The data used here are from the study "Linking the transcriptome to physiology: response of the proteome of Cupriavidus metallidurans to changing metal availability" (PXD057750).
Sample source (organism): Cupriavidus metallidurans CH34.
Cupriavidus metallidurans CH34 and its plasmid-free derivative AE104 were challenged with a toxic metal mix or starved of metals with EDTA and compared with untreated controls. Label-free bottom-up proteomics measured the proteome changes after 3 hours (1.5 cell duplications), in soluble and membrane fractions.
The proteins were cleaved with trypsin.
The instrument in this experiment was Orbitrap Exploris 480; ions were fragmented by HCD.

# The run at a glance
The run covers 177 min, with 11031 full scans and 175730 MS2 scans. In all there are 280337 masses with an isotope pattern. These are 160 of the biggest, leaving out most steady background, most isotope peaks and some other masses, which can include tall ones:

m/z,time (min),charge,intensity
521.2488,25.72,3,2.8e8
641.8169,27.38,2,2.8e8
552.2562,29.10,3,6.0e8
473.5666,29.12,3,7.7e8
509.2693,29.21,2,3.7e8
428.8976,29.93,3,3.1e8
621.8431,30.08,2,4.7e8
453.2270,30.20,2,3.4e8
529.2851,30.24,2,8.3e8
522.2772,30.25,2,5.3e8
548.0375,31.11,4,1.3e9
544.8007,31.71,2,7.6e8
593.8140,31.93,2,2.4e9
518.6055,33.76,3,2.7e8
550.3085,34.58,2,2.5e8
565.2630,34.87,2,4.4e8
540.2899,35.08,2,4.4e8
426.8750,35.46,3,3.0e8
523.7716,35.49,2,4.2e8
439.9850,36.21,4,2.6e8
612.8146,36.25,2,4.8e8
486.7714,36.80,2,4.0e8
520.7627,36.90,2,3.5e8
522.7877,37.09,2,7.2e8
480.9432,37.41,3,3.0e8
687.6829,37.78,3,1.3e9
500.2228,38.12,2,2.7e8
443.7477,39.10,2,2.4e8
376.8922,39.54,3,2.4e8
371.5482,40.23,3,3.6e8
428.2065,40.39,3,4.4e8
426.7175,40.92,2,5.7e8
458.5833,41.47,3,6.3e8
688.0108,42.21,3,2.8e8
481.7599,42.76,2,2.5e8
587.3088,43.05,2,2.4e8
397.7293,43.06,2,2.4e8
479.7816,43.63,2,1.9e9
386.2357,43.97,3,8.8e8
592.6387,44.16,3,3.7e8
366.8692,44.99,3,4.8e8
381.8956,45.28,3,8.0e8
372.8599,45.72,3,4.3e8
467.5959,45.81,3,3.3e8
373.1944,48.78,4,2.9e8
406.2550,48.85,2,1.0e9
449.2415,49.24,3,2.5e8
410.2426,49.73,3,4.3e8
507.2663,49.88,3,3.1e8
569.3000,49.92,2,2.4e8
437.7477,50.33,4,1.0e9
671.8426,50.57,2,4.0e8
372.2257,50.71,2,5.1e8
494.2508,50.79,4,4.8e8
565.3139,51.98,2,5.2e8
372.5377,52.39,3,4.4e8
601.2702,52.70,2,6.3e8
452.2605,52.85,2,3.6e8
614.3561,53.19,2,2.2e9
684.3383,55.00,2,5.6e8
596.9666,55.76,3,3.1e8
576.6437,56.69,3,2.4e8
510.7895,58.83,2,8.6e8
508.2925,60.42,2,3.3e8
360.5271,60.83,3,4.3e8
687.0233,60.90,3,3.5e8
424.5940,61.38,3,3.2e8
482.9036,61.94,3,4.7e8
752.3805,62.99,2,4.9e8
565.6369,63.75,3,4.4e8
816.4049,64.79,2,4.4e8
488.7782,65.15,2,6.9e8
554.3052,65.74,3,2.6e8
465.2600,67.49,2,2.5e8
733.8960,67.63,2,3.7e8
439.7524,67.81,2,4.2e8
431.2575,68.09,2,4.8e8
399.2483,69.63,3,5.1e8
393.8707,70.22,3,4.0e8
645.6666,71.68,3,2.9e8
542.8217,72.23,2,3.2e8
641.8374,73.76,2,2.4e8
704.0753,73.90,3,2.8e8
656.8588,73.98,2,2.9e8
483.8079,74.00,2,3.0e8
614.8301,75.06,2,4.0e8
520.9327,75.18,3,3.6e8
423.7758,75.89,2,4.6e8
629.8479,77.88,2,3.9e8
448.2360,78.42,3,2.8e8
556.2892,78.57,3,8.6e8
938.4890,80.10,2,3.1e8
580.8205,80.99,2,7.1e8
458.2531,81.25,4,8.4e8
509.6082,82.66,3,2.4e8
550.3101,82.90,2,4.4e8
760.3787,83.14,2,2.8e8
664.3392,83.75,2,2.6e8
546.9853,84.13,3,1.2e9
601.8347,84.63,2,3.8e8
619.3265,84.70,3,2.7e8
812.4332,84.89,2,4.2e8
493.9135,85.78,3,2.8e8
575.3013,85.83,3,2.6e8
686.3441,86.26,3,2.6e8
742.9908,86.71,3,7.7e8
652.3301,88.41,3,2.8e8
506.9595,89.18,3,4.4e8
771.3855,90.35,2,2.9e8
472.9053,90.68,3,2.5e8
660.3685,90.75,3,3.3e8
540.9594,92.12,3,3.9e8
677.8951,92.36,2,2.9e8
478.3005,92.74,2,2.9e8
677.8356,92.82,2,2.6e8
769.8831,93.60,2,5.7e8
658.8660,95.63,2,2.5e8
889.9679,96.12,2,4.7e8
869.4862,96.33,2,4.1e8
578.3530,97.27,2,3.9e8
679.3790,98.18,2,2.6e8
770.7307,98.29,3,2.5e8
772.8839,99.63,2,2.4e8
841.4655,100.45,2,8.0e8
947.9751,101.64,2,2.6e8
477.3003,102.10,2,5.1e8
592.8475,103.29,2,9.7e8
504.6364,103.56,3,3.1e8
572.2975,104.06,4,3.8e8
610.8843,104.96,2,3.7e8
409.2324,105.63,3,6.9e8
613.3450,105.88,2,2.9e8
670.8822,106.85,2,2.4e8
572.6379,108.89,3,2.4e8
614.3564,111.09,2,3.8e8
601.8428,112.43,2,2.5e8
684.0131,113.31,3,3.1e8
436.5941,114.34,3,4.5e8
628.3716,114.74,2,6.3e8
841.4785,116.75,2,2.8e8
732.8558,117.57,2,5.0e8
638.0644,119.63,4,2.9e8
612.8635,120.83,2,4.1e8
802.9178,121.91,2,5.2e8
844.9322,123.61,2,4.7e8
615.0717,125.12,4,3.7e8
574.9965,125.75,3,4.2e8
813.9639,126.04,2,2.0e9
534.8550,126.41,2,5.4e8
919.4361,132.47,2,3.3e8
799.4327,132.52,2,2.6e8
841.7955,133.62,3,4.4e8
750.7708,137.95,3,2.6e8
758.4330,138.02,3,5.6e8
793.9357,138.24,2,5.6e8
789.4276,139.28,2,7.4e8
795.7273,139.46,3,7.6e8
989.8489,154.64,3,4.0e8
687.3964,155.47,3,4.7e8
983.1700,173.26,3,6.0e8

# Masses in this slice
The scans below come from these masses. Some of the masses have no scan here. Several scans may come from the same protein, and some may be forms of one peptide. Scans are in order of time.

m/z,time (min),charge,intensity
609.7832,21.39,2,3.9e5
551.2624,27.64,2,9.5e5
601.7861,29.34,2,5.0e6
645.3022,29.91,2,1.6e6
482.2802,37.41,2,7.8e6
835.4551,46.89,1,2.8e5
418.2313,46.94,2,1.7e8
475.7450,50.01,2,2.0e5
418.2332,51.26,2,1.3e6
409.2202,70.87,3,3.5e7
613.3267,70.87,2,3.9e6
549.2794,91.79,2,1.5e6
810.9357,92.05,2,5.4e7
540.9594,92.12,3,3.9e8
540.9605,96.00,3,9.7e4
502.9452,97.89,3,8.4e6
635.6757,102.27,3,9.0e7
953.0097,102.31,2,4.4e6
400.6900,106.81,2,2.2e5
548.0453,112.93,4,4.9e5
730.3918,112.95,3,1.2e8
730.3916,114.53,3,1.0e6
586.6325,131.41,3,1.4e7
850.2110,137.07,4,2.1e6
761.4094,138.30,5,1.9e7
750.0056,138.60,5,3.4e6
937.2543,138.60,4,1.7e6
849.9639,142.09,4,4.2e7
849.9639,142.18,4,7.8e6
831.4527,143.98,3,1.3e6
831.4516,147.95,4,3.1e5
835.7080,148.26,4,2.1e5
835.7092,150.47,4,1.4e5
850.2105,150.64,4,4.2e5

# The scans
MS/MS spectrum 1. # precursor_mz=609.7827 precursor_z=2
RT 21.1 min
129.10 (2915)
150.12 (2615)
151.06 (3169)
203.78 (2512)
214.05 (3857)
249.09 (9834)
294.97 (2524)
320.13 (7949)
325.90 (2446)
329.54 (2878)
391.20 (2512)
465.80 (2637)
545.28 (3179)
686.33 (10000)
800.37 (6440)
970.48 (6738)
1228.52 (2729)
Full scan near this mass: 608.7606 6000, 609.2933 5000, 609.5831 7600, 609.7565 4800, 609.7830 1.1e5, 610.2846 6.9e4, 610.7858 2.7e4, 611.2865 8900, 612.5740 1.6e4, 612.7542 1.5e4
Call: TM[Oxidation]AVNPAC[Carbamidomethyl]NPK, fairly high, 90%
Interpreted peaks:
y1-H2O 129.10
b2 249.09
b3 320.13
y6 686.33
y7 800.37
y9 970.48

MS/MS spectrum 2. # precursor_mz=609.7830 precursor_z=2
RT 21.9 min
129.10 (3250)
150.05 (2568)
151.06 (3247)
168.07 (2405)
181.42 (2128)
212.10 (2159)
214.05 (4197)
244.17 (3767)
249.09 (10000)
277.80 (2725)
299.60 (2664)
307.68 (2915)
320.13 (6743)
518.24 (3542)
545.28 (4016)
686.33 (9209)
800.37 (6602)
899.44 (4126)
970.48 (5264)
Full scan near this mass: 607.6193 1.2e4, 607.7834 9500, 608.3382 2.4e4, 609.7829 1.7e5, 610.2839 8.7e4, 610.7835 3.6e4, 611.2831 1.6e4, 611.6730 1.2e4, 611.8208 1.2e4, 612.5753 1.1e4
The same precursor as scan 1. Recurring here: scan 1's b2, b3, y6, y7 and y9.
Call: TM[Oxidation]AVNPAC[Carbamidomethyl]NPK, high, 99%
Interpreted peaks:
y1-H2O 129.10
internal NP 212.10
y2 244.17
b2 249.09
b3 320.13
y4 518.24
y6 686.33
y7 800.37
y8 899.44
y9 970.48

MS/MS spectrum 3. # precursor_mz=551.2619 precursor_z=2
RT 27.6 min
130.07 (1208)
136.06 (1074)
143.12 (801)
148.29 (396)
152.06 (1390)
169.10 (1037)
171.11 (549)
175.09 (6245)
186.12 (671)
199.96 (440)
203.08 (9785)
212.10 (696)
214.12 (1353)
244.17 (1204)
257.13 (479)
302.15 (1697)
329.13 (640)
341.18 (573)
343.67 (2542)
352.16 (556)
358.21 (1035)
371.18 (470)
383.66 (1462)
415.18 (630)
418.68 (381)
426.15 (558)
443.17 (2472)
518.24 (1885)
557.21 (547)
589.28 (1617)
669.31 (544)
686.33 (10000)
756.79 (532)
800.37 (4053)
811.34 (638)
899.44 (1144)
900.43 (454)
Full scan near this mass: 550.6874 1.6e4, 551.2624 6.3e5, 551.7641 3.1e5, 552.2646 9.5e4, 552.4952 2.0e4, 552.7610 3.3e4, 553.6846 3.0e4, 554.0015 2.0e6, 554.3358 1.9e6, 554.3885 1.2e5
Against scan 1, this peptide measures about 117.04 Da lighter. The peaks in common include scan 1's y6 and y7. Shifted by that mass: scan 1's b3 to 203.08 (b2 here).
Call: MAVNPAC[Carbamidomethyl]NPK, high, 99%
Interpreted peaks:
internal AV-CO 143.12
internal PA 169.10
internal AV 171.11
a2 175.09
internal VN-CO 186.12
b2 203.08
internal NP 212.10
internal VN 214.12
y2 244.17
b3 302.15
internal PAC[Carbamidomethyl] 329.13
y3-NH3 341.18
y6 2+ 343.67
y3 358.21
internal NPAC[Carbamidomethyl] 443.17
y4 518.24
y5 589.28
y6 686.33
y7 800.37
y8 899.44

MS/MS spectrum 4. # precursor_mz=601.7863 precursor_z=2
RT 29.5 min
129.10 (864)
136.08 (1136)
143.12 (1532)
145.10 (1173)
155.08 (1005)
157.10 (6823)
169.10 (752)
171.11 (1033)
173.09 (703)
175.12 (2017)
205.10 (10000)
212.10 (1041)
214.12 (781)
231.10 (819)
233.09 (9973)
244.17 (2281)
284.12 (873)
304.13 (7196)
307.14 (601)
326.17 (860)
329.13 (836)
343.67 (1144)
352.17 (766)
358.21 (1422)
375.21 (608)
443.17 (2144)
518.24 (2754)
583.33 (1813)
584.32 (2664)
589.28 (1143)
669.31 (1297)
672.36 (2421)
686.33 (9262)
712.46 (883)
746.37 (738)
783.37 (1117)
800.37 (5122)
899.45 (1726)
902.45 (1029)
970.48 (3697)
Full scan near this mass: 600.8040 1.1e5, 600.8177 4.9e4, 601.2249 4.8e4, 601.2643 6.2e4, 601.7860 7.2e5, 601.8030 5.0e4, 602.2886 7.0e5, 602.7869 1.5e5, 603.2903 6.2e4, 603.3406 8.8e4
Relative to scan 1, the neutral mass is about 15.99 Da lighter. The peaks in common include scan 1's y6, y7 and y9. Moved by the same mass: scan 1's b2 to 233.09, b3 to 304.13.
Call: TMAVNPAC[Carbamidomethyl]NPK, high, 99%
Interpreted peaks:
y1-H2O 129.10
internal AV-CO 143.12
internal PA 169.10
internal AV 171.11
a2 205.10
internal NP 212.10
internal VN 214.12
b2 233.09
y2 244.17
b3 304.13
y6 2+ 343.67
y3 358.21
internal NPAC[Carbamidomethyl] 443.17
y4 518.24
y5 589.28
y6-NH3 669.31
y6 686.33
y7 800.37
y8 899.45
y9 970.48

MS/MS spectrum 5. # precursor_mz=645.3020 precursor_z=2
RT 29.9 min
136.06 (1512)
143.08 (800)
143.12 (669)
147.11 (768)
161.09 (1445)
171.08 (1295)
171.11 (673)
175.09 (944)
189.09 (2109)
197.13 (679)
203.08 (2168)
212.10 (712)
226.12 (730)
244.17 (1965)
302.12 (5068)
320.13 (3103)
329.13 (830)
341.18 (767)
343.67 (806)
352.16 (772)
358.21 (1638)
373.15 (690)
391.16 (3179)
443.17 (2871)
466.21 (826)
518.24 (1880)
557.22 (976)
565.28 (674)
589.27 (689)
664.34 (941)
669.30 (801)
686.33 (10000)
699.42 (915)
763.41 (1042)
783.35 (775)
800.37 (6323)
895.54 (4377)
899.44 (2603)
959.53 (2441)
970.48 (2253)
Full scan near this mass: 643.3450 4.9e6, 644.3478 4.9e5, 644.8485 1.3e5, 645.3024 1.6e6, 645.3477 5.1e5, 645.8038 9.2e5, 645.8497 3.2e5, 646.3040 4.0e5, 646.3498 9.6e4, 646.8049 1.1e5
Relative to scan 4, this peptide measures about 87.03 Da heavier. Recurring here: scan 4's y3, y4, y5, y6, y6 2+, y7, y8 and y9. Moved by the same mass: that scan's b2 to 320.13 (b3 here), b3 to 391.16 (b4 here).
Call: STMAVNPAC[Carbamidomethyl]NPK, high, 99%
Interpreted peaks:
internal AV-CO 143.12
y1 147.11
a2 161.09
b2-H2O 171.08
internal AV 171.11
internal MA-CO 175.09
b2 189.09
internal MA 203.08
internal NP 212.10
y2 244.17
b3-H2O 302.12
b3 320.13
internal PAC[Carbamidomethyl] 329.13
y3-NH3 341.18
y6 2+ 343.67
y3 358.21
b4-H2O 373.15
b4 391.16
internal NPAC[Carbamidomethyl] 443.17
y4 518.24
y5 589.27
y6-NH3 669.30
y6 686.33
y7-NH3 783.35
y7 800.37
y8 899.44
y9 970.48

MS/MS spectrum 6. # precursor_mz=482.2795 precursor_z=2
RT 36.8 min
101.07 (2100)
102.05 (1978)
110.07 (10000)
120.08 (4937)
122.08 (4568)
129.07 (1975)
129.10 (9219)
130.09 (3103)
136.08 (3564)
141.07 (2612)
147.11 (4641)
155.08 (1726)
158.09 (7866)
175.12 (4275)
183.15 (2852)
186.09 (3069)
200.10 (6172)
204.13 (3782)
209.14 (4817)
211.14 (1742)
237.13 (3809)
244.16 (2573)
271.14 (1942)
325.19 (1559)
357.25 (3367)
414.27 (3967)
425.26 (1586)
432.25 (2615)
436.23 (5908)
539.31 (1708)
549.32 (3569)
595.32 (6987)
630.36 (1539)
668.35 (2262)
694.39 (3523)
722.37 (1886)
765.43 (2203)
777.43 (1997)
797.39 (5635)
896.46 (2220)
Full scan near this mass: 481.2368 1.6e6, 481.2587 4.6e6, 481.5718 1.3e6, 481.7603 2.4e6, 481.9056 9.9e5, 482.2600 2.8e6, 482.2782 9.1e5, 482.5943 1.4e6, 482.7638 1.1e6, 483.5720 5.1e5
Call: KLSYDPIK, low, 55%
Interpreted peaks:
y1-H2O 129.10
y1-NH3 130.09
imm(Y) 136.08
y1 147.11
y3 357.25
y6 722.37

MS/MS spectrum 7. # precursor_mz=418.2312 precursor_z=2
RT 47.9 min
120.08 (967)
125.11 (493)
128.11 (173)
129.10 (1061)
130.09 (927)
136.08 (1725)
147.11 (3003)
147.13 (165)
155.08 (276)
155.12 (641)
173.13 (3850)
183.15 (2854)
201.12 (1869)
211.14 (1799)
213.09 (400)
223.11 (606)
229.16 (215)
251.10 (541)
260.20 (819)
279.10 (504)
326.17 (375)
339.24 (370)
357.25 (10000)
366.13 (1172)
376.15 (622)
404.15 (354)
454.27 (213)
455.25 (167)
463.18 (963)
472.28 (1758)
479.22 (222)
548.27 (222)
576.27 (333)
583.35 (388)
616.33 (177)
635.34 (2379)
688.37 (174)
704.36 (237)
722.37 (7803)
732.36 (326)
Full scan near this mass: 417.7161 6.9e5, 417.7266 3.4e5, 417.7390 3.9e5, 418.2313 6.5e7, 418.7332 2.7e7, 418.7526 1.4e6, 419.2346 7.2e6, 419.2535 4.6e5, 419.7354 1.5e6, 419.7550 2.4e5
Call: LSYDPIK, high, 99%
Interpreted peaks:
y1-H2O 129.10
y1-NH3 130.09
imm(Y) 136.08
y1 147.11
a2 173.13
internal PI-CO 183.15
b2 201.12
internal PI 211.14
internal DP 213.09
internal SY-CO 223.11
internal SY 251.10
y2 260.20
internal YD 279.10
internal DPI 326.17
y3-H2O 339.24
y3 357.25
internal SYD 366.13
internal YDP 376.15
y4-H2O 454.27
y4-NH3 455.25
internal SYDP 463.18
y4 472.28
b4 479.22
a5 548.27
b5 576.27
y5 635.34
y6-H2O 704.36
y6 722.37

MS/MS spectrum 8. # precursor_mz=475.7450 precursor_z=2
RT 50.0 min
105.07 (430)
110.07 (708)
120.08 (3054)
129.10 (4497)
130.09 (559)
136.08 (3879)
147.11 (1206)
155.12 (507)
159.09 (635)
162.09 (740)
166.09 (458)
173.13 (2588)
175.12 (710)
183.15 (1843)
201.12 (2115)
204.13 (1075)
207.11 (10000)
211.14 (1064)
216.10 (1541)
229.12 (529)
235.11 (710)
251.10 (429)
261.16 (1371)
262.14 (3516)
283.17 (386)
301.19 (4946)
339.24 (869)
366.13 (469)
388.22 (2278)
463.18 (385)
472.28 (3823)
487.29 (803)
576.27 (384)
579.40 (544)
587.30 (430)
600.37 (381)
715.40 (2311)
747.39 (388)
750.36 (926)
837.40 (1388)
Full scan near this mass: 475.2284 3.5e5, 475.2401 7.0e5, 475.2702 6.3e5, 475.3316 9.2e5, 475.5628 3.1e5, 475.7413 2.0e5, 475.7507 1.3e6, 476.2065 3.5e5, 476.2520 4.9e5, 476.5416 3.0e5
Compared with scan 7, this peptide measures about 115.03 Da heavier. Shared peaks include scan 7's b2 and b5. Shifted by that mass: scan 7's y1 to 262.14 (y2 here), y3 to 472.28 (y4 here), y4 to 587.30 (y5 here), y5 to 750.36 (y6 here), y6 to 837.40 (y7 here).
Call: LSYDPIKD, high, 99%
Interpreted peaks:
imm(Y) 136.08
a2 173.13
b2 201.12
y2 262.14
internal PIK 339.24
internal SYD 366.13
internal SYDP 463.18
y4 472.28
b5 576.27
y5 587.30
y6 750.36
y7 837.40

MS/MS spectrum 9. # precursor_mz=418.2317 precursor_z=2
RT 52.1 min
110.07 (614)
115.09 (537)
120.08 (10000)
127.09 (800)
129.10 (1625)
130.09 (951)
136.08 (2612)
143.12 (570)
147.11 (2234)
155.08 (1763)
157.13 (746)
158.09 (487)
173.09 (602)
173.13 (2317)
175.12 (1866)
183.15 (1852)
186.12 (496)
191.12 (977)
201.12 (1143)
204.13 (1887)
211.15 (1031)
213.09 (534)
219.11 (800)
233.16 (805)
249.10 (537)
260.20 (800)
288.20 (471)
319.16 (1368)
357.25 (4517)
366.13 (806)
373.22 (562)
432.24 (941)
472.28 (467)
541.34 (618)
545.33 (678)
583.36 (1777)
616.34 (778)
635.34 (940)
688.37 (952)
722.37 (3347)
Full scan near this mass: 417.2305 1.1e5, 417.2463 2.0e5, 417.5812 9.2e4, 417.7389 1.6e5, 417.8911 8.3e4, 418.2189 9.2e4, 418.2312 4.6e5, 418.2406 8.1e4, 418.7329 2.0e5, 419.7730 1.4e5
Same precursor as scan 7, but 4 min later. Recurring here: that scan's b2, y1, y2, y3, y4, y5 and y6.
Call: LSYDPIK, high, 99%
Interpreted peaks:
y1-H2O 129.10
y1-NH3 130.09
imm(Y) 136.08
y1 147.11
a2 173.13
b2 201.12
y2 260.20
y3 357.25
internal SYD 366.13
y4 472.28
y5 635.34
y6 722.37

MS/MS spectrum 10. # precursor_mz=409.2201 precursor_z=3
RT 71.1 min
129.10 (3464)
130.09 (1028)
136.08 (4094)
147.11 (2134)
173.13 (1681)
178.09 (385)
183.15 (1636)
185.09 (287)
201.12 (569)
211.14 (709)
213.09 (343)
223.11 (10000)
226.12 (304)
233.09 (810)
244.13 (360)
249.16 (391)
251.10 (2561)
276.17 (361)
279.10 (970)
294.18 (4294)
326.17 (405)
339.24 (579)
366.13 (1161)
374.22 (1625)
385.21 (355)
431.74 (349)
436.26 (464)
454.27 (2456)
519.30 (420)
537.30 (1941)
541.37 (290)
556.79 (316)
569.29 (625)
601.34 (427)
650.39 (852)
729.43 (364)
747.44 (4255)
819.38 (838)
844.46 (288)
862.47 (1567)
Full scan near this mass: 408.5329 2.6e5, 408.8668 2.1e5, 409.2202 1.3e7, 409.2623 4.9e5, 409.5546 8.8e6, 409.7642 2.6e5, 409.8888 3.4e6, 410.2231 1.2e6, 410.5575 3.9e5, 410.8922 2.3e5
Compared with scan 8, the neutral mass is about 275.16 Da heavier. The peaks in common include scan 8's b2. Shifted by that mass: scan 8's y2 to 537.30 (y4 here), y4 to 747.44 (y6 here), y5 to 862.47 (y7 here).
Call: LSYDPIKDFK, high, 99%
Interpreted peaks:
y1-H2O 129.10
y1-NH3 130.09
imm(Y) 136.08
y1 147.11
a2 173.13
internal PI-CO 183.15
internal DP-CO 185.09
b2 201.12
internal PI 211.14
internal DP 213.09
internal SY-CO 223.11
internal SY-H2O 233.09
internal KD 244.13
internal SY 251.10
y2-H2O 276.17
internal YD 279.10
y2 294.18
internal DPI 326.17
internal PIK 339.24
internal SYD 366.13
y6 2+ 374.22
y7 2+ 431.74
internal DPIK 454.27
y4-H2O 519.30
y4 537.30
y9 2+ 556.79
y5 650.39
y6-H2O 729.43
y6 747.44
y7-H2O 844.46
y7 862.47

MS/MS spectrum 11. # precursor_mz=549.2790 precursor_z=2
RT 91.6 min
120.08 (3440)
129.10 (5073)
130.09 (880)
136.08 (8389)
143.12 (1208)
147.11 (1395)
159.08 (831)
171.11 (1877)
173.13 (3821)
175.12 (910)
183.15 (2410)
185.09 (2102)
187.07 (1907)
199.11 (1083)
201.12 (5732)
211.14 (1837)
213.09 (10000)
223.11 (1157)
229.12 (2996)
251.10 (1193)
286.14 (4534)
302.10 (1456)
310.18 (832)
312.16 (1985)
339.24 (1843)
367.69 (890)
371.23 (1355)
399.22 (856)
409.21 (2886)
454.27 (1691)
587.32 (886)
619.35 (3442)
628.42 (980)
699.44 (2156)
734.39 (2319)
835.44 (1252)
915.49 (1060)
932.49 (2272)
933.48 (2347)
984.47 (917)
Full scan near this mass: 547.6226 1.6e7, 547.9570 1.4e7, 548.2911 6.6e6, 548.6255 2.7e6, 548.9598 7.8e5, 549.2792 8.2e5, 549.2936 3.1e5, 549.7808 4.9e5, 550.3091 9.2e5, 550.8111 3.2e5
Relative to scan 10, the neutral mass is about 128.10 Da lighter. Recurring here: that scan's b2. Shifted by that mass, divided by the ion's charge: that scan's y4 to 409.21 (y3 here), y6 to 619.35 (y5 here), y6 2+ to 310.18 (y5 2+ here), y7 2+ to 367.69 (y6 2+ here).
Call: LSYDPIKDF, high, 99%
Interpreted peaks:
imm(F) 120.08
imm(Y) 136.08
a2 173.13
b2 201.12
y5 2+ 310.18
internal PIK 339.24
y6 2+ 367.69
y3 409.21
internal DPIK 454.27
y5 619.35
b8 932.49
b8 isotope 933.48
y8 984.47

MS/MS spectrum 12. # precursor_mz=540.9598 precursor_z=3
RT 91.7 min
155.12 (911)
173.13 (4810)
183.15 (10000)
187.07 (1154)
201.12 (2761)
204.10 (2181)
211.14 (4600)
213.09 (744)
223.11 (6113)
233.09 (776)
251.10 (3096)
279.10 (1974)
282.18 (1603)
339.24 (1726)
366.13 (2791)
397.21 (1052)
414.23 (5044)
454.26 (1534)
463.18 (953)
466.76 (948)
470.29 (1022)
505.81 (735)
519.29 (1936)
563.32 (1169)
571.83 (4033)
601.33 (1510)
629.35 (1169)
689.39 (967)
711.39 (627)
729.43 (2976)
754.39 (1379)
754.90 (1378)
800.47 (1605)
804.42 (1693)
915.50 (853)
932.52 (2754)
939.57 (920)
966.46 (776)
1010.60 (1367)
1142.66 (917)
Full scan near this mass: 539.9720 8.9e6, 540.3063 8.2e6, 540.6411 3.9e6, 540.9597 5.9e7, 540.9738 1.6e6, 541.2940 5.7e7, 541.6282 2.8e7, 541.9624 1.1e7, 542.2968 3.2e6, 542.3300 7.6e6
Relative to scan 10, this peptide measures about 395.22 Da heavier. The peaks in common include scan 10's b2. Shifted by that mass, divided by the ion's charge: scan 10's y2 to 689.39 (y6 here), y4 to 932.52 (y8 here), y6 to 1142.66 (y10 here), y6 2+ to 571.83 (y10 2+ here), y7 2+ to 629.35 (y11 2+ here).
Call: LSYDPIKDFKPIAN, high, 99%
Interpreted peaks:
a2 173.13
y2-NH3 187.07
b2 201.12
y2 204.10
internal PIA 282.18
internal PIK 339.24
internal SYD 366.13
y4-NH3 397.21
y4 414.23
internal DPIK 454.26
internal SYDP 463.18
y8 2+ 466.76
internal KDFK 519.29
y10-NH3 2+ 563.32
y10 2+ 571.83
internal PIKDF 601.33
y11 2+ 629.35
y6 689.39
internal PIKDFK 729.43
y13 2+ 754.39
y7 804.42
y8 932.52
y10 1142.66

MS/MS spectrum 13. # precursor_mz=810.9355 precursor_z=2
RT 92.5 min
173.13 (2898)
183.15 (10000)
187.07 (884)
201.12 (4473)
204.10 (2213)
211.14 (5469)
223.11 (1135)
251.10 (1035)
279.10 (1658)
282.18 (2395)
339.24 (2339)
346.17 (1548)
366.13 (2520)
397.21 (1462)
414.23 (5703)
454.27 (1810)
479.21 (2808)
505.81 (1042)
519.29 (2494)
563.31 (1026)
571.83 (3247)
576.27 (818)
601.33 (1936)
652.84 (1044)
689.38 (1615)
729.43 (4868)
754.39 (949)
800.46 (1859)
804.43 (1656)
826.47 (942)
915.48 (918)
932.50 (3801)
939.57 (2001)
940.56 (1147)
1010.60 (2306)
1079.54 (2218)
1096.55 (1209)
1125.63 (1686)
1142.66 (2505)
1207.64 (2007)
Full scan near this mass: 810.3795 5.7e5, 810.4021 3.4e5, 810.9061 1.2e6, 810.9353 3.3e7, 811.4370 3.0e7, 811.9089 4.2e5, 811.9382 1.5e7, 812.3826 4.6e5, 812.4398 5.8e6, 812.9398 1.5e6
Same neutral mass as scan 12, in a different charge state. Recurring here: that scan's b2, y2, y4, y7, y10, y10 2+ and y13 2+.
Call: LSYDPIKDFKPIAN, high, 99%
Interpreted peaks:
a2 173.13
internal PI-CO 183.15
y2-NH3 187.07
b2 201.12
y2 204.10
internal PI 211.14
internal SY-CO 223.11
internal SY 251.10
internal YD 279.10
internal PIA 282.18
internal PIK 339.24
b3-H2O 346.17
internal SYD 366.13
y4-NH3 397.21
y4 414.23
internal DPIK 454.27
b4 479.21
internal KDFK 519.29
y10-NH3 2+ 563.31
y10 2+ 571.83
b5 576.27
internal PIKDF 601.33
b11 2+ 652.84
internal PIKDFK 729.43
y13 2+ 754.39
y7 804.43
y8-NH3 915.48
b9 1079.54
y10-NH3 1125.63
y10 1142.66
b10 1207.64

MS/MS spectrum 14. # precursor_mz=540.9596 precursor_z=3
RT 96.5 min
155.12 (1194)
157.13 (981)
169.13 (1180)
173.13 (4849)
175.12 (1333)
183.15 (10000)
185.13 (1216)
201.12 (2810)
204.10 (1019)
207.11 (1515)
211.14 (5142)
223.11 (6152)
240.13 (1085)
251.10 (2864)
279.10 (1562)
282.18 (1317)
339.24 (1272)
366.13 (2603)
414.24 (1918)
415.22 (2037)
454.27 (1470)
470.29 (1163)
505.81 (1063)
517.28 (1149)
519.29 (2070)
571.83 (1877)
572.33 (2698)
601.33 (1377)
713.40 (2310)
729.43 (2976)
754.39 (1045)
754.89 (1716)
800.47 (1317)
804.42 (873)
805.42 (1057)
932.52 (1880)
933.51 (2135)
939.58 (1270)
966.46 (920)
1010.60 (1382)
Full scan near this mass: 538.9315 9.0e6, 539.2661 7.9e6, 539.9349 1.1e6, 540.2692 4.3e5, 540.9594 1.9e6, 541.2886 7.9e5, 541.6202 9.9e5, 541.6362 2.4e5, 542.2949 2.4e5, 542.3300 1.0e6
Same neutral mass as scan 13, in a different charge state, but 4 min later. The peaks in common include scan 13's b2, y2, y4, y7, y10 2+ and y13 2+.
Call: LSYDPIKDFKPIAN, high, 99%
Interpreted peaks:
a2 173.13
b2 201.12
y2 204.10
y4 414.24
y10 2+ 571.83
y13 2+ 754.39
y13 2+ isotope 754.89
y7 804.42
y8 932.52

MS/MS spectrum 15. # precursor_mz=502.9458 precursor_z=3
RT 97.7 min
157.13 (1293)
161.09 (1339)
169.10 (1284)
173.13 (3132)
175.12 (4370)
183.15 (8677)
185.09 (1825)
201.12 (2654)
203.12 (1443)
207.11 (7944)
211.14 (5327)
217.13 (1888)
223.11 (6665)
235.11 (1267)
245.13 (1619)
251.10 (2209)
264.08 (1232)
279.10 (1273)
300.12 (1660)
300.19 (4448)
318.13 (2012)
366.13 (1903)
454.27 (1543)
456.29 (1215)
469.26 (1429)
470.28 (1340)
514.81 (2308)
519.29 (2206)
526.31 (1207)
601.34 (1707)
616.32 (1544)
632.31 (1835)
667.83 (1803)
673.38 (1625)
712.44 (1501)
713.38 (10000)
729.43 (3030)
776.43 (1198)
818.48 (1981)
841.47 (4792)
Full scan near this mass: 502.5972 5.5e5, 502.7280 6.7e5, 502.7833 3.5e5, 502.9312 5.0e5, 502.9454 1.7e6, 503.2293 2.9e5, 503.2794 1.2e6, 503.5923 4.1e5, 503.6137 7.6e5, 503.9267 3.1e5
Against scan 13, this peptide measures about 114.04 Da lighter. Shared peaks include that scan's b2. Shifted by that mass, divided by the ion's charge: scan 13's y4 to 300.19 (y3 here), y10 2+ to 514.81 (y9 2+ here).
Call: LSYDPIKDFKPIA, low, 60%
Interpreted peaks:
a2 173.13
b2 201.12
y3 300.19
y9 2+ 514.81
y7 818.48

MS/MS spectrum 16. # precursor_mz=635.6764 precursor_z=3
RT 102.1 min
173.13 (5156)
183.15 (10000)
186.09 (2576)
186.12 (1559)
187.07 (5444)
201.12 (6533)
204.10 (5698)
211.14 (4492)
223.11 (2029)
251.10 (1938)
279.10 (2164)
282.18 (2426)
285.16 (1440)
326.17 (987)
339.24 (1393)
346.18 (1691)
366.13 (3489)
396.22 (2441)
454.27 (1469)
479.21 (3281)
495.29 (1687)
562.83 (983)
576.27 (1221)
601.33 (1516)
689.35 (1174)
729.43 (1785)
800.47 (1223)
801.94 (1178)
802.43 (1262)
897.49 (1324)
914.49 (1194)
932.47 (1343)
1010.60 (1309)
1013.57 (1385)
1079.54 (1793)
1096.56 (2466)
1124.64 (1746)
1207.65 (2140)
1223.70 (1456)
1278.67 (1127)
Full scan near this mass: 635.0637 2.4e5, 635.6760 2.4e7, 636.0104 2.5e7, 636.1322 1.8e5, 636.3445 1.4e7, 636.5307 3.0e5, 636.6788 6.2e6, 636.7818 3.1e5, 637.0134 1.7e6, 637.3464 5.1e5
Relative to scan 13, the neutral mass is about 284.15 Da heavier. Recurring here: that scan's b2, b4, b5, b9, b10 and y2.
Call: LSYDPIKDFKPIANVAN, high, 99%
Interpreted peaks:
a2 173.13
y2-H2O 186.09
y2-NH3 187.07
b2 201.12
y2 204.10
internal PIA 282.18
y3-H2O 285.16
internal DPI 326.17
internal PIK 339.24
b3-H2O 346.18
internal SYD 366.13
internal PIAN 396.22
internal DPIK 454.27
b4 479.21
internal PIANV 495.29
b5 576.27
y6 601.33
b6 689.35
internal PIKDFK 729.43
b14 2+ 801.94
b14 2+ isotope 802.43
b8 932.47
b9 1079.54
b10 1207.65

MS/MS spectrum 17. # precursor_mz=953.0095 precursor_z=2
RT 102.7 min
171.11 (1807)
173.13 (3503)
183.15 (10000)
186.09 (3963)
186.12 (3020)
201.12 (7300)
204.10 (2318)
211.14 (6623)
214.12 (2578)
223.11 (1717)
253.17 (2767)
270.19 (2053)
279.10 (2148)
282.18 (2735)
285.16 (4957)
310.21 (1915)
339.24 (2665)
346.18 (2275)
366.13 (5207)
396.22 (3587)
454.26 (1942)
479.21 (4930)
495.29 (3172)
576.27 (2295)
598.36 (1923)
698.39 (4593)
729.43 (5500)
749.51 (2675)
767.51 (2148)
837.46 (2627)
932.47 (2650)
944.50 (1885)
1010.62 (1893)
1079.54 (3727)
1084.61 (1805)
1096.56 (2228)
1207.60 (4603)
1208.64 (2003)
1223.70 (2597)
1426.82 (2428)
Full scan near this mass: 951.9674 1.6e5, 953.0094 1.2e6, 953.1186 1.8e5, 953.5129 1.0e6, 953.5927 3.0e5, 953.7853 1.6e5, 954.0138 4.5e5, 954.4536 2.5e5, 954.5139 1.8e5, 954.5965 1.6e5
Same neutral mass as scan 16, at another charge. Recurring here: that scan's b2, b4, b5, b8, b9 and y2.
Call: LSYDPIKDFKPIANVAN, fairly high, 90%
Interpreted peaks:
a2 173.13
y2-H2O 186.09
b2 201.12
y2 204.10
internal PIA 282.18
y3-H2O 285.16
internal PIK 339.24
b3-H2O 346.18
internal SYD 366.13
internal PIAN 396.22
internal DPIK 454.26
b4 479.21
internal PIANV 495.29
b5 576.27
y7 698.39
internal PIKDFK 729.43
b8 932.47
p-NH3 2+ 944.50
b9 1079.54
y13 1426.82

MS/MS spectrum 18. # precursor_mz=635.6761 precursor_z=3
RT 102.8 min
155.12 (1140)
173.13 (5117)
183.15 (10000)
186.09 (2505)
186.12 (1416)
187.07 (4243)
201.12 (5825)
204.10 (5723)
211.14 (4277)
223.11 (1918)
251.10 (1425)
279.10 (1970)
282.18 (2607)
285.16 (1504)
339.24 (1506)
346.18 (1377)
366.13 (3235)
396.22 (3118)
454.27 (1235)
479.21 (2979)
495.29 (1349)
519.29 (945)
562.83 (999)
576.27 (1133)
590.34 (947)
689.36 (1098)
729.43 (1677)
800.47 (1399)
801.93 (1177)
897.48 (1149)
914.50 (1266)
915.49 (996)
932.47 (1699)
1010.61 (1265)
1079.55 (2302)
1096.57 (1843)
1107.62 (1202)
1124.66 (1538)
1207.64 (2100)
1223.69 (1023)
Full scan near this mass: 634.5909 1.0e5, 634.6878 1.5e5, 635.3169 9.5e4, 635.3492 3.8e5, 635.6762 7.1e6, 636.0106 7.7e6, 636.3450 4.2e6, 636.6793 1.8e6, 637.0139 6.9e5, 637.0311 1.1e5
The same precursor as scan 16. The peaks in common include scan 16's b4, b5, b6, b8, b9, b10, b14 2+ and y2.
Call: LSYDPIKDFKPIANVAN, high, 99%
Interpreted peaks:
a2 173.13
y2-H2O 186.09
y2-NH3 187.07
b2 201.12
y2 204.10
internal PIA 282.18
y3-H2O 285.16
internal PIK 339.24
b3-H2O 346.18
internal SYD 366.13
internal PIAN 396.22
internal DPIK 454.27
b4 479.21
internal PIANV 495.29
internal KDFK 519.29
b5 576.27
b6 689.36
internal PIKDFK 729.43
b14 2+ 801.93
b8 932.47
b9 1079.55
b10 1207.64

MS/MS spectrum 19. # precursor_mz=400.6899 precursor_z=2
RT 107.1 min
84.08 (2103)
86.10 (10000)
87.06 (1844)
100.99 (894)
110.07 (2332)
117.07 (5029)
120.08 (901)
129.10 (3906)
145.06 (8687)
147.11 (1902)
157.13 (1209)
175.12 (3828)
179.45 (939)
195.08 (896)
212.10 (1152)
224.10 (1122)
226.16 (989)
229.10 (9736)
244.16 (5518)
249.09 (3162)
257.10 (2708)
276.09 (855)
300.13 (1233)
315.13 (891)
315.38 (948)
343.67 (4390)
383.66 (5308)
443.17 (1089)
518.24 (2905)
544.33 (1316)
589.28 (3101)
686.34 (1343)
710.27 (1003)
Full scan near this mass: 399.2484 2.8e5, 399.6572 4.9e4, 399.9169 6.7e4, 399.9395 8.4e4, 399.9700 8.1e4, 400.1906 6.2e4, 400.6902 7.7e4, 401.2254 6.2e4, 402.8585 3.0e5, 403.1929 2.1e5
Relative to scan 3, this peptide measures about 301.14 Da lighter. The peaks in common include that scan's y2, y4, y5 and y6 2+.
Call: NPAC[Carbamidomethyl]NPK, high, 99%
Interpreted peaks:
imm(K-NH3) 84.08
a1 87.06
y1-H2O 129.10
y1 147.11
b2-NH3 195.08
b2 212.10
y2-H2O 226.16
y2 244.16
y6 2+ 343.67
b4 443.17
y4 518.24
y5 589.28

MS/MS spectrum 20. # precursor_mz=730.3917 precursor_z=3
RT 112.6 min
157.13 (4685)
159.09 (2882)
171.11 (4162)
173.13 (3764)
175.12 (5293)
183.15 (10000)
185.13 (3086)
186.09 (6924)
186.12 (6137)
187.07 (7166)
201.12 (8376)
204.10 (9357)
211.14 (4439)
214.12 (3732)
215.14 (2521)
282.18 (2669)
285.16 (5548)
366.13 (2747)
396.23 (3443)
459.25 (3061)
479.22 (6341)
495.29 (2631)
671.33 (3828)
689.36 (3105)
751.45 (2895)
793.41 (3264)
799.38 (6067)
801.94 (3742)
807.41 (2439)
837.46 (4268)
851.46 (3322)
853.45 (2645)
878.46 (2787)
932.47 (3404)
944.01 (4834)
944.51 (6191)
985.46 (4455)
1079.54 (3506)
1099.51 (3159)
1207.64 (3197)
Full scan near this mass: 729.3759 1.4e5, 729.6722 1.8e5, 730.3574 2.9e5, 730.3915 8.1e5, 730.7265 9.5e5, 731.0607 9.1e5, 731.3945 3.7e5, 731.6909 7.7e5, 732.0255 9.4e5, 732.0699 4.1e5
Compared with scan 16, the neutral mass is about 284.15 Da heavier. Shared peaks include scan 16's b2, b4, b6, b8, b9, b10, b14 2+ and y2.
Call: LSYDPIKDFKPIANVANVAN, high, 99%
Interpreted peaks:
a2 173.13
y2-H2O 186.09
y2-NH3 187.07
b2 201.12
y2 204.10
internal PIA 282.18
y3-H2O 285.16
internal SYD 366.13
internal PIAN 396.23
b4 479.22
internal PIANV 495.29
b6 689.36
b14-NH3 2+ 793.41
b14 2+ 801.94
b15 2+ 851.46
b16-NH3 2+ 878.46
b8 932.47
b17 2+ 944.01
b17 2+ isotope 944.51
b9 1079.54
b10 1207.64

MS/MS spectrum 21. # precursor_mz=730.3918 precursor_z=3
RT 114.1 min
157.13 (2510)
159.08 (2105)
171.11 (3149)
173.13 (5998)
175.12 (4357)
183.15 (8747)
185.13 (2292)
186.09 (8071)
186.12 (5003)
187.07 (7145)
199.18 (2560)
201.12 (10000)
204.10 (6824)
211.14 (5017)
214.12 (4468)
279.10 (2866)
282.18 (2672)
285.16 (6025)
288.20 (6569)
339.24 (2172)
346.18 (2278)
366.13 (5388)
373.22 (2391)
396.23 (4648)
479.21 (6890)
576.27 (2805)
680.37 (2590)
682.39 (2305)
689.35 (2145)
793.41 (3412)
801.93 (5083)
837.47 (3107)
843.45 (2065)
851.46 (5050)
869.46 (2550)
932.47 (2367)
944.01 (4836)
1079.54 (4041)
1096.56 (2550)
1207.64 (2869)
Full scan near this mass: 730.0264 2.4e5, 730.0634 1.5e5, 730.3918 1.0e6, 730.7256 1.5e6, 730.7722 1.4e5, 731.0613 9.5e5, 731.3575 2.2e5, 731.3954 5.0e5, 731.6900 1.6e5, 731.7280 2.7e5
Same precursor as scan 20, but 2 min later. Recurring here: that scan's b6, b8, b9, b10, b14 2+, b15 2+, b17 2+ and y2.
Call: LSYDPIKDFKPIANVANVAN, high, 99%
Interpreted peaks:
internal IA-CO 157.13
internal VA 171.11
a2 173.13
internal PI-CO 183.15
internal IA 185.13
y2-H2O 186.09
internal NV-CO 186.12
y2-NH3 187.07
b2 201.12
y2 204.10
internal PI 211.14
internal NV 214.12
internal YD 279.10
internal PIA 282.18
y3-H2O 285.16
b3-H2O 346.18
internal SYD 366.13
internal PIAN 396.23
b4 479.21
b5 576.27
b6 689.35
b14-NH3 2+ 793.41
b14 2+ 801.93
b15 2+ 851.46
b8 932.47
b17 2+ 944.01
b9 1079.54
b10 1207.64

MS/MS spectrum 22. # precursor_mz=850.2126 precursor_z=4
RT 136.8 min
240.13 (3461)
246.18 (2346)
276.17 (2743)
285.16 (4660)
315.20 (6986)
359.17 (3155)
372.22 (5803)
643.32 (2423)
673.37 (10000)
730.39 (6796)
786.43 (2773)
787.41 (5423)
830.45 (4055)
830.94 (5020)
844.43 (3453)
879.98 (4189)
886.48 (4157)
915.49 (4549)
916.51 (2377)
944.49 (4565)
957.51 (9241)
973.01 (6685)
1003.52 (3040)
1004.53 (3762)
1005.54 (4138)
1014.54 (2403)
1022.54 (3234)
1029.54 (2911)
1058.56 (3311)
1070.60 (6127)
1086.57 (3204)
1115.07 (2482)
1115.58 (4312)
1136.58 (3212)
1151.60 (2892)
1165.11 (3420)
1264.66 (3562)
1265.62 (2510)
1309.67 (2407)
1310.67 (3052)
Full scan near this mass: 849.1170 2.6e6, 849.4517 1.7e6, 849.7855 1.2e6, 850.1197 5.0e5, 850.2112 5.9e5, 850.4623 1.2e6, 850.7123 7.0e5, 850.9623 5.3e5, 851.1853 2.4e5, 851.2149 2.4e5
Call: LSYDPIKDFK[Carboxymethyl]PIANVANVANVIAVNPNFPAK, very low, 20%; or LSYDPIK[Carboxymethyl]DFKPIANVANVANVIAVNPNFPAK, very low, 15%
The peaks do not settle the modification site.
Interpreted peaks (top candidate):
internal ANV 285.16
y3 315.20
internal PNF 359.17
y6 673.37
y7 787.41
b14 2+ 830.94
y8 886.48
y9 957.51
b17 2+ 973.01
b18 2+ 1022.54
y10 1070.60
b20 2+ 1115.07
b20 2+ isotope 1115.58
b10 1265.62

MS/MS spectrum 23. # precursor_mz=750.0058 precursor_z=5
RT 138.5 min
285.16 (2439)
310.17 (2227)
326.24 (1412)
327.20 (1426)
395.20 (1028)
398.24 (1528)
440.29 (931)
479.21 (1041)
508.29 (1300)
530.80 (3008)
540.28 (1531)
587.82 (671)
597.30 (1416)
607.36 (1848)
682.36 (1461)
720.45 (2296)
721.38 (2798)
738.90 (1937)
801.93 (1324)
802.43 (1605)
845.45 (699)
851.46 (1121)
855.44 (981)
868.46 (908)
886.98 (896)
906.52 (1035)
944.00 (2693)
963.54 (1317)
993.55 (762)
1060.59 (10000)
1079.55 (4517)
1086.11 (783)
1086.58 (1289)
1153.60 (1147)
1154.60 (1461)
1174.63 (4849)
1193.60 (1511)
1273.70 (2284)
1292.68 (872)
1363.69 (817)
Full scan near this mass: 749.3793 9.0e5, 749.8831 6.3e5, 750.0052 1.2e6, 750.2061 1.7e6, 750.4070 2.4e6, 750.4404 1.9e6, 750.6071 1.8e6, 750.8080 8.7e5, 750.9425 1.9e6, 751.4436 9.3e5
Relative to scan 21, the neutral mass is about 1556.84 Da heavier. Recurring here: that scan's b4, b9, b14 2+, b15 2+ and b17 2+.
Call: LSYDPIKDFKPIANVANVANVIAVNPNFPAKDYK, fairly high, 90%
Interpreted peaks:
internal ANV 285.16
y2 310.17
internal NVI 327.20
internal IANV 398.24
b4 479.21
b9 2+ 540.28
y10 2+ 597.30
y12 2+ 682.36
y6 721.38
y13 2+ 738.90
b14 2+ 801.93
b14 2+ isotope 802.43
y15 2+ 845.45
b15 2+ 851.46
y7 868.46
b16 2+ 886.98
b17 2+ 944.00
b18 2+ 993.55
b9 1079.55
y10 1193.60
y11 1292.68
y12 1363.69
Likely also present: ILVNPGWLVIYGR, charge 2, m/z 750.44; its peaks: b3 326.24, y3 395.20, b4 440.29, y4 508.29, y5 607.36, y6 720.45, y7 906.52, y8 963.54, y9 1060.59, y10 1174.63, y11 1273.70

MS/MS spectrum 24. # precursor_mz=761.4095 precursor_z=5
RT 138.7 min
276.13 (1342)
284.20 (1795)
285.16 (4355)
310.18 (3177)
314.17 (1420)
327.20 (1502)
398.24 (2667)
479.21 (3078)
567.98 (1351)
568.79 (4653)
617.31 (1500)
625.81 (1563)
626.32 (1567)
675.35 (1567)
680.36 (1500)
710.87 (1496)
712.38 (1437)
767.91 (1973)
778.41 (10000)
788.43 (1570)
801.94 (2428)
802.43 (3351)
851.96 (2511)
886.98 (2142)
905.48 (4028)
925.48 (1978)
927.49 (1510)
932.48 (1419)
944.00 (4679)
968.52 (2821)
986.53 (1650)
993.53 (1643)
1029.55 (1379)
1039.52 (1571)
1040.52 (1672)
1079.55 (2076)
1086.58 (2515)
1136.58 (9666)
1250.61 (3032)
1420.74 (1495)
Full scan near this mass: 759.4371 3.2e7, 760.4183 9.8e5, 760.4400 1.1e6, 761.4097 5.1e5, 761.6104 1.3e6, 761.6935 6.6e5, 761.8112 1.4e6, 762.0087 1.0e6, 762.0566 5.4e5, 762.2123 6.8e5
Call: LSYDPIKDFKPIANVANVANVIAVNPNFPAK[Carbamidomethyl]DYK, very low, 35%
Interpreted peaks:
internal VIA 284.20
internal ANV 285.16
y2 310.18
internal NVI 327.20
internal IANV 398.24
b4 479.21
b15 3+ 567.98
y9 2+ 568.79
y10-NH3 2+ 617.31
y10 2+ 625.81
y11 2+ 675.35
y12 2+ 710.87
internal PNFPAK[Carbamidomethyl] 712.38
y6 778.41
b14 2+ 801.94
b16 2+ 886.98
y7 925.48
b8 932.48
b17 2+ 944.00
b18 2+ 993.53
y8 1039.52
y8 isotope 1040.52
b9 1079.55
y9 1136.58
y10 1250.61
y12 1420.74

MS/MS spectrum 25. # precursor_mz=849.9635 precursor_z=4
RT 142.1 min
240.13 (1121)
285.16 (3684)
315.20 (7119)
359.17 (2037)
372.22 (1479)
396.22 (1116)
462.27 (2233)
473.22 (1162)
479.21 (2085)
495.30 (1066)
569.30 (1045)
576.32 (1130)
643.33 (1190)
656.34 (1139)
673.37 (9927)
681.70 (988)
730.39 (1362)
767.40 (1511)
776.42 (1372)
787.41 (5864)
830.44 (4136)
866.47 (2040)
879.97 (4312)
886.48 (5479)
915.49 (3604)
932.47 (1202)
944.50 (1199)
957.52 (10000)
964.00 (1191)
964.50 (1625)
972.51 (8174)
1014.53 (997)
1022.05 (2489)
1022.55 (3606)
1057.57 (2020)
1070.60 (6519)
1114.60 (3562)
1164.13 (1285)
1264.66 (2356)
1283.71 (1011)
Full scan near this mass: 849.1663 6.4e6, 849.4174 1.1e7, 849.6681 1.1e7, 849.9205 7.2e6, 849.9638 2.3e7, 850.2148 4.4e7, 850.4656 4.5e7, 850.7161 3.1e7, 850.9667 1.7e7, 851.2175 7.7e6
Call: LSYDPIKDFK[Carbamidomethyl]PIANVANVANVIAVNPNFPAK, medium, 65%; or LSYDPIK[Carbamidomethyl]DFKPIANVANVANVIAVNPNFPAK, very low, 5%
The peaks do not settle the modification site.
Interpreted peaks (top candidate):
internal ANV 285.16
y3 315.20
internal PNF 359.17
y4 462.27
internal NPNF 473.22
b4 479.21
internal PIANV 495.30
y5 576.32
y6-NH3 656.34
y6 673.37
b18 3+ 681.70
b21 3+ 776.42
y7 787.41
b14 2+ 830.44
b15 2+ 879.97
y8 886.48
b16 2+ 915.49
b8 932.47
y9 957.52
b17-NH3 2+ 964.00
b17-NH3 2+ isotope 964.50
b17 2+ 972.51
b18 2+ 1022.05
b18 2+ isotope 1022.55
b19 2+ 1057.57
y10 1070.60
b20 2+ 1114.60
b21 2+ 1164.13
b10 1264.66
y12 1283.71

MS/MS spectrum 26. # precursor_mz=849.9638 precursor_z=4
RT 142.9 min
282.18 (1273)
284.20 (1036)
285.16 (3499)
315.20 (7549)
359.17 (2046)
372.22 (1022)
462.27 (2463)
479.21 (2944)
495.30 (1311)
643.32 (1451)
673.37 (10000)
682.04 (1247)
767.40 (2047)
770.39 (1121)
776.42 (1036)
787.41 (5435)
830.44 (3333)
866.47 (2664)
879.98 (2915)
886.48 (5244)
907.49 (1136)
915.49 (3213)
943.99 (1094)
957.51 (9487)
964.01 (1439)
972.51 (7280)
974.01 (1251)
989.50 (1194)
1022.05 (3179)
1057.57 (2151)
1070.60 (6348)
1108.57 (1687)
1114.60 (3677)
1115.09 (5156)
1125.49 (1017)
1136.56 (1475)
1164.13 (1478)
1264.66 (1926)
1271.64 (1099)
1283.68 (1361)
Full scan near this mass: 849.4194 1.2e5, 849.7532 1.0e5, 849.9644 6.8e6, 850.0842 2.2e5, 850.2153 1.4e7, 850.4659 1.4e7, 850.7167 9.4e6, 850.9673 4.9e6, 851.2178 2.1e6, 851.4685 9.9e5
Call: LSYDPIK[Carbamidomethyl]DFKPIANVANVANVIAVNPNFPAK, medium, 65%
Interpreted peaks:
internal PIA 282.18
internal VIA 284.20
internal ANV 285.16
y3 315.20
internal PNF 359.17
y4 462.27
b4 479.21
internal PIANV 495.30
y6 673.37
y7-NH3 770.39
b21 3+ 776.42
y7 787.41
b14 2+ 830.44
b15 2+ 879.98
y8 886.48
b16 2+ 915.49
y9 957.51
b17-NH3 2+ 964.01
b17 2+ 972.51
b8 989.50
b18 2+ 1022.05
b19 2+ 1057.57
y10 1070.60
a9 1108.57
b9 1136.56
b21 2+ 1164.13
b10 1264.66

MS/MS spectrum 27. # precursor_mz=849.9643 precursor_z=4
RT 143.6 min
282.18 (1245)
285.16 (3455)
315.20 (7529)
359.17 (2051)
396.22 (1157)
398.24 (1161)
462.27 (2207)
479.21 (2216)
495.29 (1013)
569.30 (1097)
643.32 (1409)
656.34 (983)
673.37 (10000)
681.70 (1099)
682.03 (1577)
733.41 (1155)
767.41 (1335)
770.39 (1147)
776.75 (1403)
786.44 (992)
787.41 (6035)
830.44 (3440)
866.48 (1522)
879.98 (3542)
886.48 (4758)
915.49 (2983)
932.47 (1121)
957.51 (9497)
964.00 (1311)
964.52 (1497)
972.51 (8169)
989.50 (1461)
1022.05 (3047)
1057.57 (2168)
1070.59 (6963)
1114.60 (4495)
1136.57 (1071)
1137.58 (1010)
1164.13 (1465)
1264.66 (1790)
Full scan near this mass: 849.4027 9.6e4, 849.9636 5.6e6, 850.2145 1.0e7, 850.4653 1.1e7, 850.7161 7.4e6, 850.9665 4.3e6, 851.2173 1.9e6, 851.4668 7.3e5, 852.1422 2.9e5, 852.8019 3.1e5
Call: LSYDPIK[Carbamidomethyl]DFKPIANVANVANVIAVNPNFPAK, low, 60%; or LSYDPIKDFK[Carbamidomethyl]PIANVANVANVIAVNPNFPAK, very low, 5%
The peaks do not settle the modification site.
Interpreted peaks (top candidate):
internal PIA 282.18
internal ANV 285.16
y3 315.20
internal PNF 359.17
internal PIAN 396.22
y4 462.27
b4 479.21
internal PIANV 495.29
y6-NH3 656.34
y6 673.37
b18 3+ 681.70
b18 3+ isotope 682.03
y7-NH3 770.39
y7 787.41
b14 2+ 830.44
b15 2+ 879.98
y8 886.48
b16 2+ 915.49
y9 957.51
b17-NH3 2+ 964.00
b17 2+ 972.51
b8 989.50
b18 2+ 1022.05
b19 2+ 1057.57
y10 1070.59
b20 2+ 1114.60
b9 1136.57
b21 2+ 1164.13
b10 1264.66

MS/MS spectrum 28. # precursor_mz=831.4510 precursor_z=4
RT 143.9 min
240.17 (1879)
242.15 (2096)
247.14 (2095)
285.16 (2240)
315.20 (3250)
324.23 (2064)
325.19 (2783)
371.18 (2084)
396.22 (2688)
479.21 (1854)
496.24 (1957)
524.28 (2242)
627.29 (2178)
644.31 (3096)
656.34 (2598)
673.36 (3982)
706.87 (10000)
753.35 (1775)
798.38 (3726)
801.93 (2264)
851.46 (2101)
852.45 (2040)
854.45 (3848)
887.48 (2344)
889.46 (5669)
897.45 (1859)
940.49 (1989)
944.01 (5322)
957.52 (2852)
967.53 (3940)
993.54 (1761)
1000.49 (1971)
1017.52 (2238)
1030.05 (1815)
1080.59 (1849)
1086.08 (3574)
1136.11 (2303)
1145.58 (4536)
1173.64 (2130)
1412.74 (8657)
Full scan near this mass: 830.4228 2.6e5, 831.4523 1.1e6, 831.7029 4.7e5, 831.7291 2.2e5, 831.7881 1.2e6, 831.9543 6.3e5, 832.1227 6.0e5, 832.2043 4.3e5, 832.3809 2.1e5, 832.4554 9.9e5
Call: LSYDPIKDFKPIANVANVANVIAVN[Ammonia-loss]PNFPAK, very low, 35%
Interpreted peaks:
internal ANV 285.16
y3 315.20
internal PIAN 396.22
b4 479.21
y6-NH3 656.34
y6 673.36
y7-NH3 753.35
b14 2+ 801.93
b15 2+ 851.46
y17-NH3 2+ 852.45
y9 940.49
b17 2+ 944.01
b18 2+ 993.54
b20 2+ 1086.08

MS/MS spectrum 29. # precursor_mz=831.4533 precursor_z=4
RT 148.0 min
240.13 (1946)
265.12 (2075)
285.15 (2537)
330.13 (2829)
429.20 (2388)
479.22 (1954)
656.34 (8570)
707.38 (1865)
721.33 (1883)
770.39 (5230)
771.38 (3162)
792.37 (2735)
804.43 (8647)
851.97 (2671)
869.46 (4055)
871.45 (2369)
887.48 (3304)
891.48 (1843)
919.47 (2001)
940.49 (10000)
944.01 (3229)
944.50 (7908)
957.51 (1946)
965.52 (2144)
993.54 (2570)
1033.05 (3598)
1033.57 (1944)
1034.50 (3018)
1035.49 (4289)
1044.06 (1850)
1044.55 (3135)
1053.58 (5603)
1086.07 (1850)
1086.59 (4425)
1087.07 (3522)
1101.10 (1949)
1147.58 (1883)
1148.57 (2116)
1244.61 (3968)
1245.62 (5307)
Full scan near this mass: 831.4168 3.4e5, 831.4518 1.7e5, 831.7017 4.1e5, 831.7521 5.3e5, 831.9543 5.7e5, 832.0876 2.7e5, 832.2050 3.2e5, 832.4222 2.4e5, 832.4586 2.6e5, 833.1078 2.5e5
Call: LSYDPIKDFKPIANVANVANVIAVNPN[Ammonia-loss]FPAK, very low, 35%
Interpreted peaks:
internal ANV 285.15
b4 479.22
y6 656.34
y7 770.39
y8 869.46
y9 940.49
b17 2+ 944.01
b18 2+ 993.54
y10 1053.58
b20 2+ 1086.07

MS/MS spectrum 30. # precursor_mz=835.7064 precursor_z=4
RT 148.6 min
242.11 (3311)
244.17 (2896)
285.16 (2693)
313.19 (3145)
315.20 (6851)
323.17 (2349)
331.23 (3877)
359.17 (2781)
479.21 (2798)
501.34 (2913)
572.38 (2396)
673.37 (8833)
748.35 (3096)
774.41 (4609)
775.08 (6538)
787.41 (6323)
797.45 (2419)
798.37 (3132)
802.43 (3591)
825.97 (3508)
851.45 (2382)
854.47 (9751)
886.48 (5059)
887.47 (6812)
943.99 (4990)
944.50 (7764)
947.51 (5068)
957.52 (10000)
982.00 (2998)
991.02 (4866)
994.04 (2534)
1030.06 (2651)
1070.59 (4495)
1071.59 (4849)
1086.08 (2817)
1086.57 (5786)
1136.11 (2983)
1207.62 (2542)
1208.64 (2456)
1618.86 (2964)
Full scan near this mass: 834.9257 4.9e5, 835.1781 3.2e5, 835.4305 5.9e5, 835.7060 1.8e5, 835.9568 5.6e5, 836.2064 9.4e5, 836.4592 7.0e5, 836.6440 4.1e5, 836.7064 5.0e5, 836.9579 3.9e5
Relative to scan 23, the neutral mass is about 406.20 Da lighter. Recurring here: that scan's b4, b15 2+ and b17 2+. Shifted by that mass: that scan's y10 to 787.41 (y7 here), y11 to 886.48 (y8 here).
Call: LSYDPIKDFKPIANVANVANVIAVNPNFPAK, fairly high, 90%
Interpreted peaks:
internal ANV 285.16
y3 315.20
internal PNF 359.17
b4 479.21
y6 673.37
y7 787.41
b15 2+ 851.45
y8 886.48
b17 2+ 943.99
b17 2+ isotope 944.50
y9 957.52
y10 1070.59
y10 isotope 1071.59
b20 2+ 1086.08
b10 1207.62

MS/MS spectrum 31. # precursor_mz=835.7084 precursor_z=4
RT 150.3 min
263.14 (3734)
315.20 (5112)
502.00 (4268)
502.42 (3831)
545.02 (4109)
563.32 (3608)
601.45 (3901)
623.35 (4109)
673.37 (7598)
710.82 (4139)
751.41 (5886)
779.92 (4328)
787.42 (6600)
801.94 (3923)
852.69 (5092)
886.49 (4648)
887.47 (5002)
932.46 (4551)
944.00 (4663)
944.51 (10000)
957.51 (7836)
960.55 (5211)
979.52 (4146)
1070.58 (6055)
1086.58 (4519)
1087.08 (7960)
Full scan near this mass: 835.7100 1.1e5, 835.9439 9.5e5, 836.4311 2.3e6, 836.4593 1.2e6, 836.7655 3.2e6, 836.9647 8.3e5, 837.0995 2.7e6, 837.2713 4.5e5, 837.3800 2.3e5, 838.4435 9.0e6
Same precursor as scan 30, but 2 min later. Shared peaks include scan 30's b17 2+, y3, y6, y7, y8, y9 and y10.
Call: LSYDPIKDFKPIANVANVANVIAVNPNFPAK, fairly high, 90%
Interpreted peaks:
y3 315.20
y6 673.37
y7 787.42
b14 2+ 801.94
y8 886.49
b8 932.46
b17 2+ 944.00
b17 2+ isotope 944.51
y9 957.51
y10 1070.58

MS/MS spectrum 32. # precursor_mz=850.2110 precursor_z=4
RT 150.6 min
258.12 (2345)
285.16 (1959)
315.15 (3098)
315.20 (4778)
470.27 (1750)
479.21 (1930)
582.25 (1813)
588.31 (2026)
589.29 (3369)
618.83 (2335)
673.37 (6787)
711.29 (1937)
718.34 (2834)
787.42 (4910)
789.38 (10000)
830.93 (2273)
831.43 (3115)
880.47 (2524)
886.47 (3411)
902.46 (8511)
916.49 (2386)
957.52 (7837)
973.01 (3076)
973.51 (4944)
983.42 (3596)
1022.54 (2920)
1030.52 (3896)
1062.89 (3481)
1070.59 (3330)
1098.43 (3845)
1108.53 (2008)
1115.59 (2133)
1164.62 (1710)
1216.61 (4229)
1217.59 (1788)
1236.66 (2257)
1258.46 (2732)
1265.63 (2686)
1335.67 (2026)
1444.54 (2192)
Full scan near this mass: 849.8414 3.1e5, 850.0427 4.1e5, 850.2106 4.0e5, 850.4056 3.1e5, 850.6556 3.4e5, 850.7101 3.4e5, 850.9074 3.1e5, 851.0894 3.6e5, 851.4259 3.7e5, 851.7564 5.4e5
Call: LSYDPIKDFK[Carboxymethyl]PIANVANVANVIAVNPNFPAK, very low, 20%; or LSYDPIK[Carboxymethyl]DFKPIANVANVANVIAVNPNFPAK, very low, 20%
The peaks do not settle the modification site.
Interpreted peaks (top candidate):
internal ANV 285.16
y3 315.20
b4 479.21
y6 673.37
y7 787.42
b14 2+ 830.93
b14 2+ isotope 831.43
b15 2+ 880.47
y8 886.47
y9 957.52
b17 2+ 973.01
b17 2+ isotope 973.51
b18 2+ 1022.54
y10 1070.59
b21 2+ 1164.62
b10 1265.63

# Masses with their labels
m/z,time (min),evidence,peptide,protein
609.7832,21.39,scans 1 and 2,TM[Oxidation]AVNPAC[Carbamidomethyl]NPK,bug
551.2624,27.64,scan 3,MAVNPAC[Carbamidomethyl]NPK,bug
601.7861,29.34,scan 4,TMAVNPAC[Carbamidomethyl]NPK,bug
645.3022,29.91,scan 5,STMAVNPAC[Carbamidomethyl]NPK,bug
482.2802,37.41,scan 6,KLSYDPIK (uncertain),"bug, if the peptide is right"
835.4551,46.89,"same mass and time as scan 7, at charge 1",LSYDPIK,bug
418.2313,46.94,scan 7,LSYDPIK,bug
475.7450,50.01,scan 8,LSYDPIKD,bug
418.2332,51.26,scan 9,LSYDPIK,bug
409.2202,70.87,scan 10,LSYDPIKDFK,bug
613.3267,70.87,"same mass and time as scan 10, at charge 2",LSYDPIKDFK,bug
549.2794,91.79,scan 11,LSYDPIKDF,bug
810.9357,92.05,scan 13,LSYDPIKDFKPIAN,bug
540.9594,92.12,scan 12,LSYDPIKDFKPIAN,bug
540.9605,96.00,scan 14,LSYDPIKDFKPIAN,bug
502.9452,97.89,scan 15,LSYDPIKDFKPIA (uncertain),"bug, if the peptide is right"
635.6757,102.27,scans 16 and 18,LSYDPIKDFKPIANVAN,bug
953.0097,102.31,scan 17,LSYDPIKDFKPIANVAN,bug
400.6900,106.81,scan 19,NPAC[Carbamidomethyl]NPK,bug
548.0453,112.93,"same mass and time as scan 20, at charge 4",LSYDPIKDFKPIANVANVAN,bug
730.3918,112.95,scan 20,LSYDPIKDFKPIANVANVAN,bug
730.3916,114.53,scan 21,LSYDPIKDFKPIANVANVAN,bug
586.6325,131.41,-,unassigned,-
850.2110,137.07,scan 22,LSYDPIKDFK[Carboxymethyl]PIANVANVANVIAVNPNFPAK (only a guess),"bug, if the peptide is right"
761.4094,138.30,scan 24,LSYDPIKDFKPIANVANVANVIAVNPNFPAK[Carbamidomethyl]DYK (only a guess),"bug, if the peptide is right"
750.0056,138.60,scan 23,LSYDPIKDFKPIANVANVANVIAVNPNFPAKDYK,bug
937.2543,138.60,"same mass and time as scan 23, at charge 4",LSYDPIKDFKPIANVANVANVIAVNPNFPAKDYK,bug
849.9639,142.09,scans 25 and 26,LSYDPIKDFK[Carbamidomethyl]PIANVANVANVIAVNPNFPAK (uncertain),"bug, if the peptide is right"
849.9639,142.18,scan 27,LSYDPIK[Carbamidomethyl]DFKPIANVANVANVIAVNPNFPAK (uncertain),"bug, if the peptide is right"
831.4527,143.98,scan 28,LSYDPIKDFKPIANVANVANVIAVN[Ammonia-loss]PNFPAK (only a guess),"bug, if the peptide is right"
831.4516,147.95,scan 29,LSYDPIKDFKPIANVANVANVIAVNPN[Ammonia-loss]FPAK (only a guess),"bug, if the peptide is right"
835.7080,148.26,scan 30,LSYDPIKDFKPIANVANVANVIAVNPNFPAK,bug
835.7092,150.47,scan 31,LSYDPIKDFKPIANVANVANVIAVNPNFPAK,bug
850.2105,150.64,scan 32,LSYDPIKDFK[Carboxymethyl]PIANVANVANVIAVNPNFPAK (only a guess),"bug, if the peptide is right"

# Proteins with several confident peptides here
- Scans 1, 2, 3, 4, 5, 7, 8, 9, 10, 11, 12, 13, 14, 16, 17, 18, 19, 20, 21, 23, 30 and 31: 13 peptides of Extra-cytoplasmic Solute Receptor protein (bug, Q1LR19). These scans cover residues 97-142 of its 326 residues. Scans 6, 15, 22, 24, 25, 26, 27, 28, 29 and 32 may belong here too.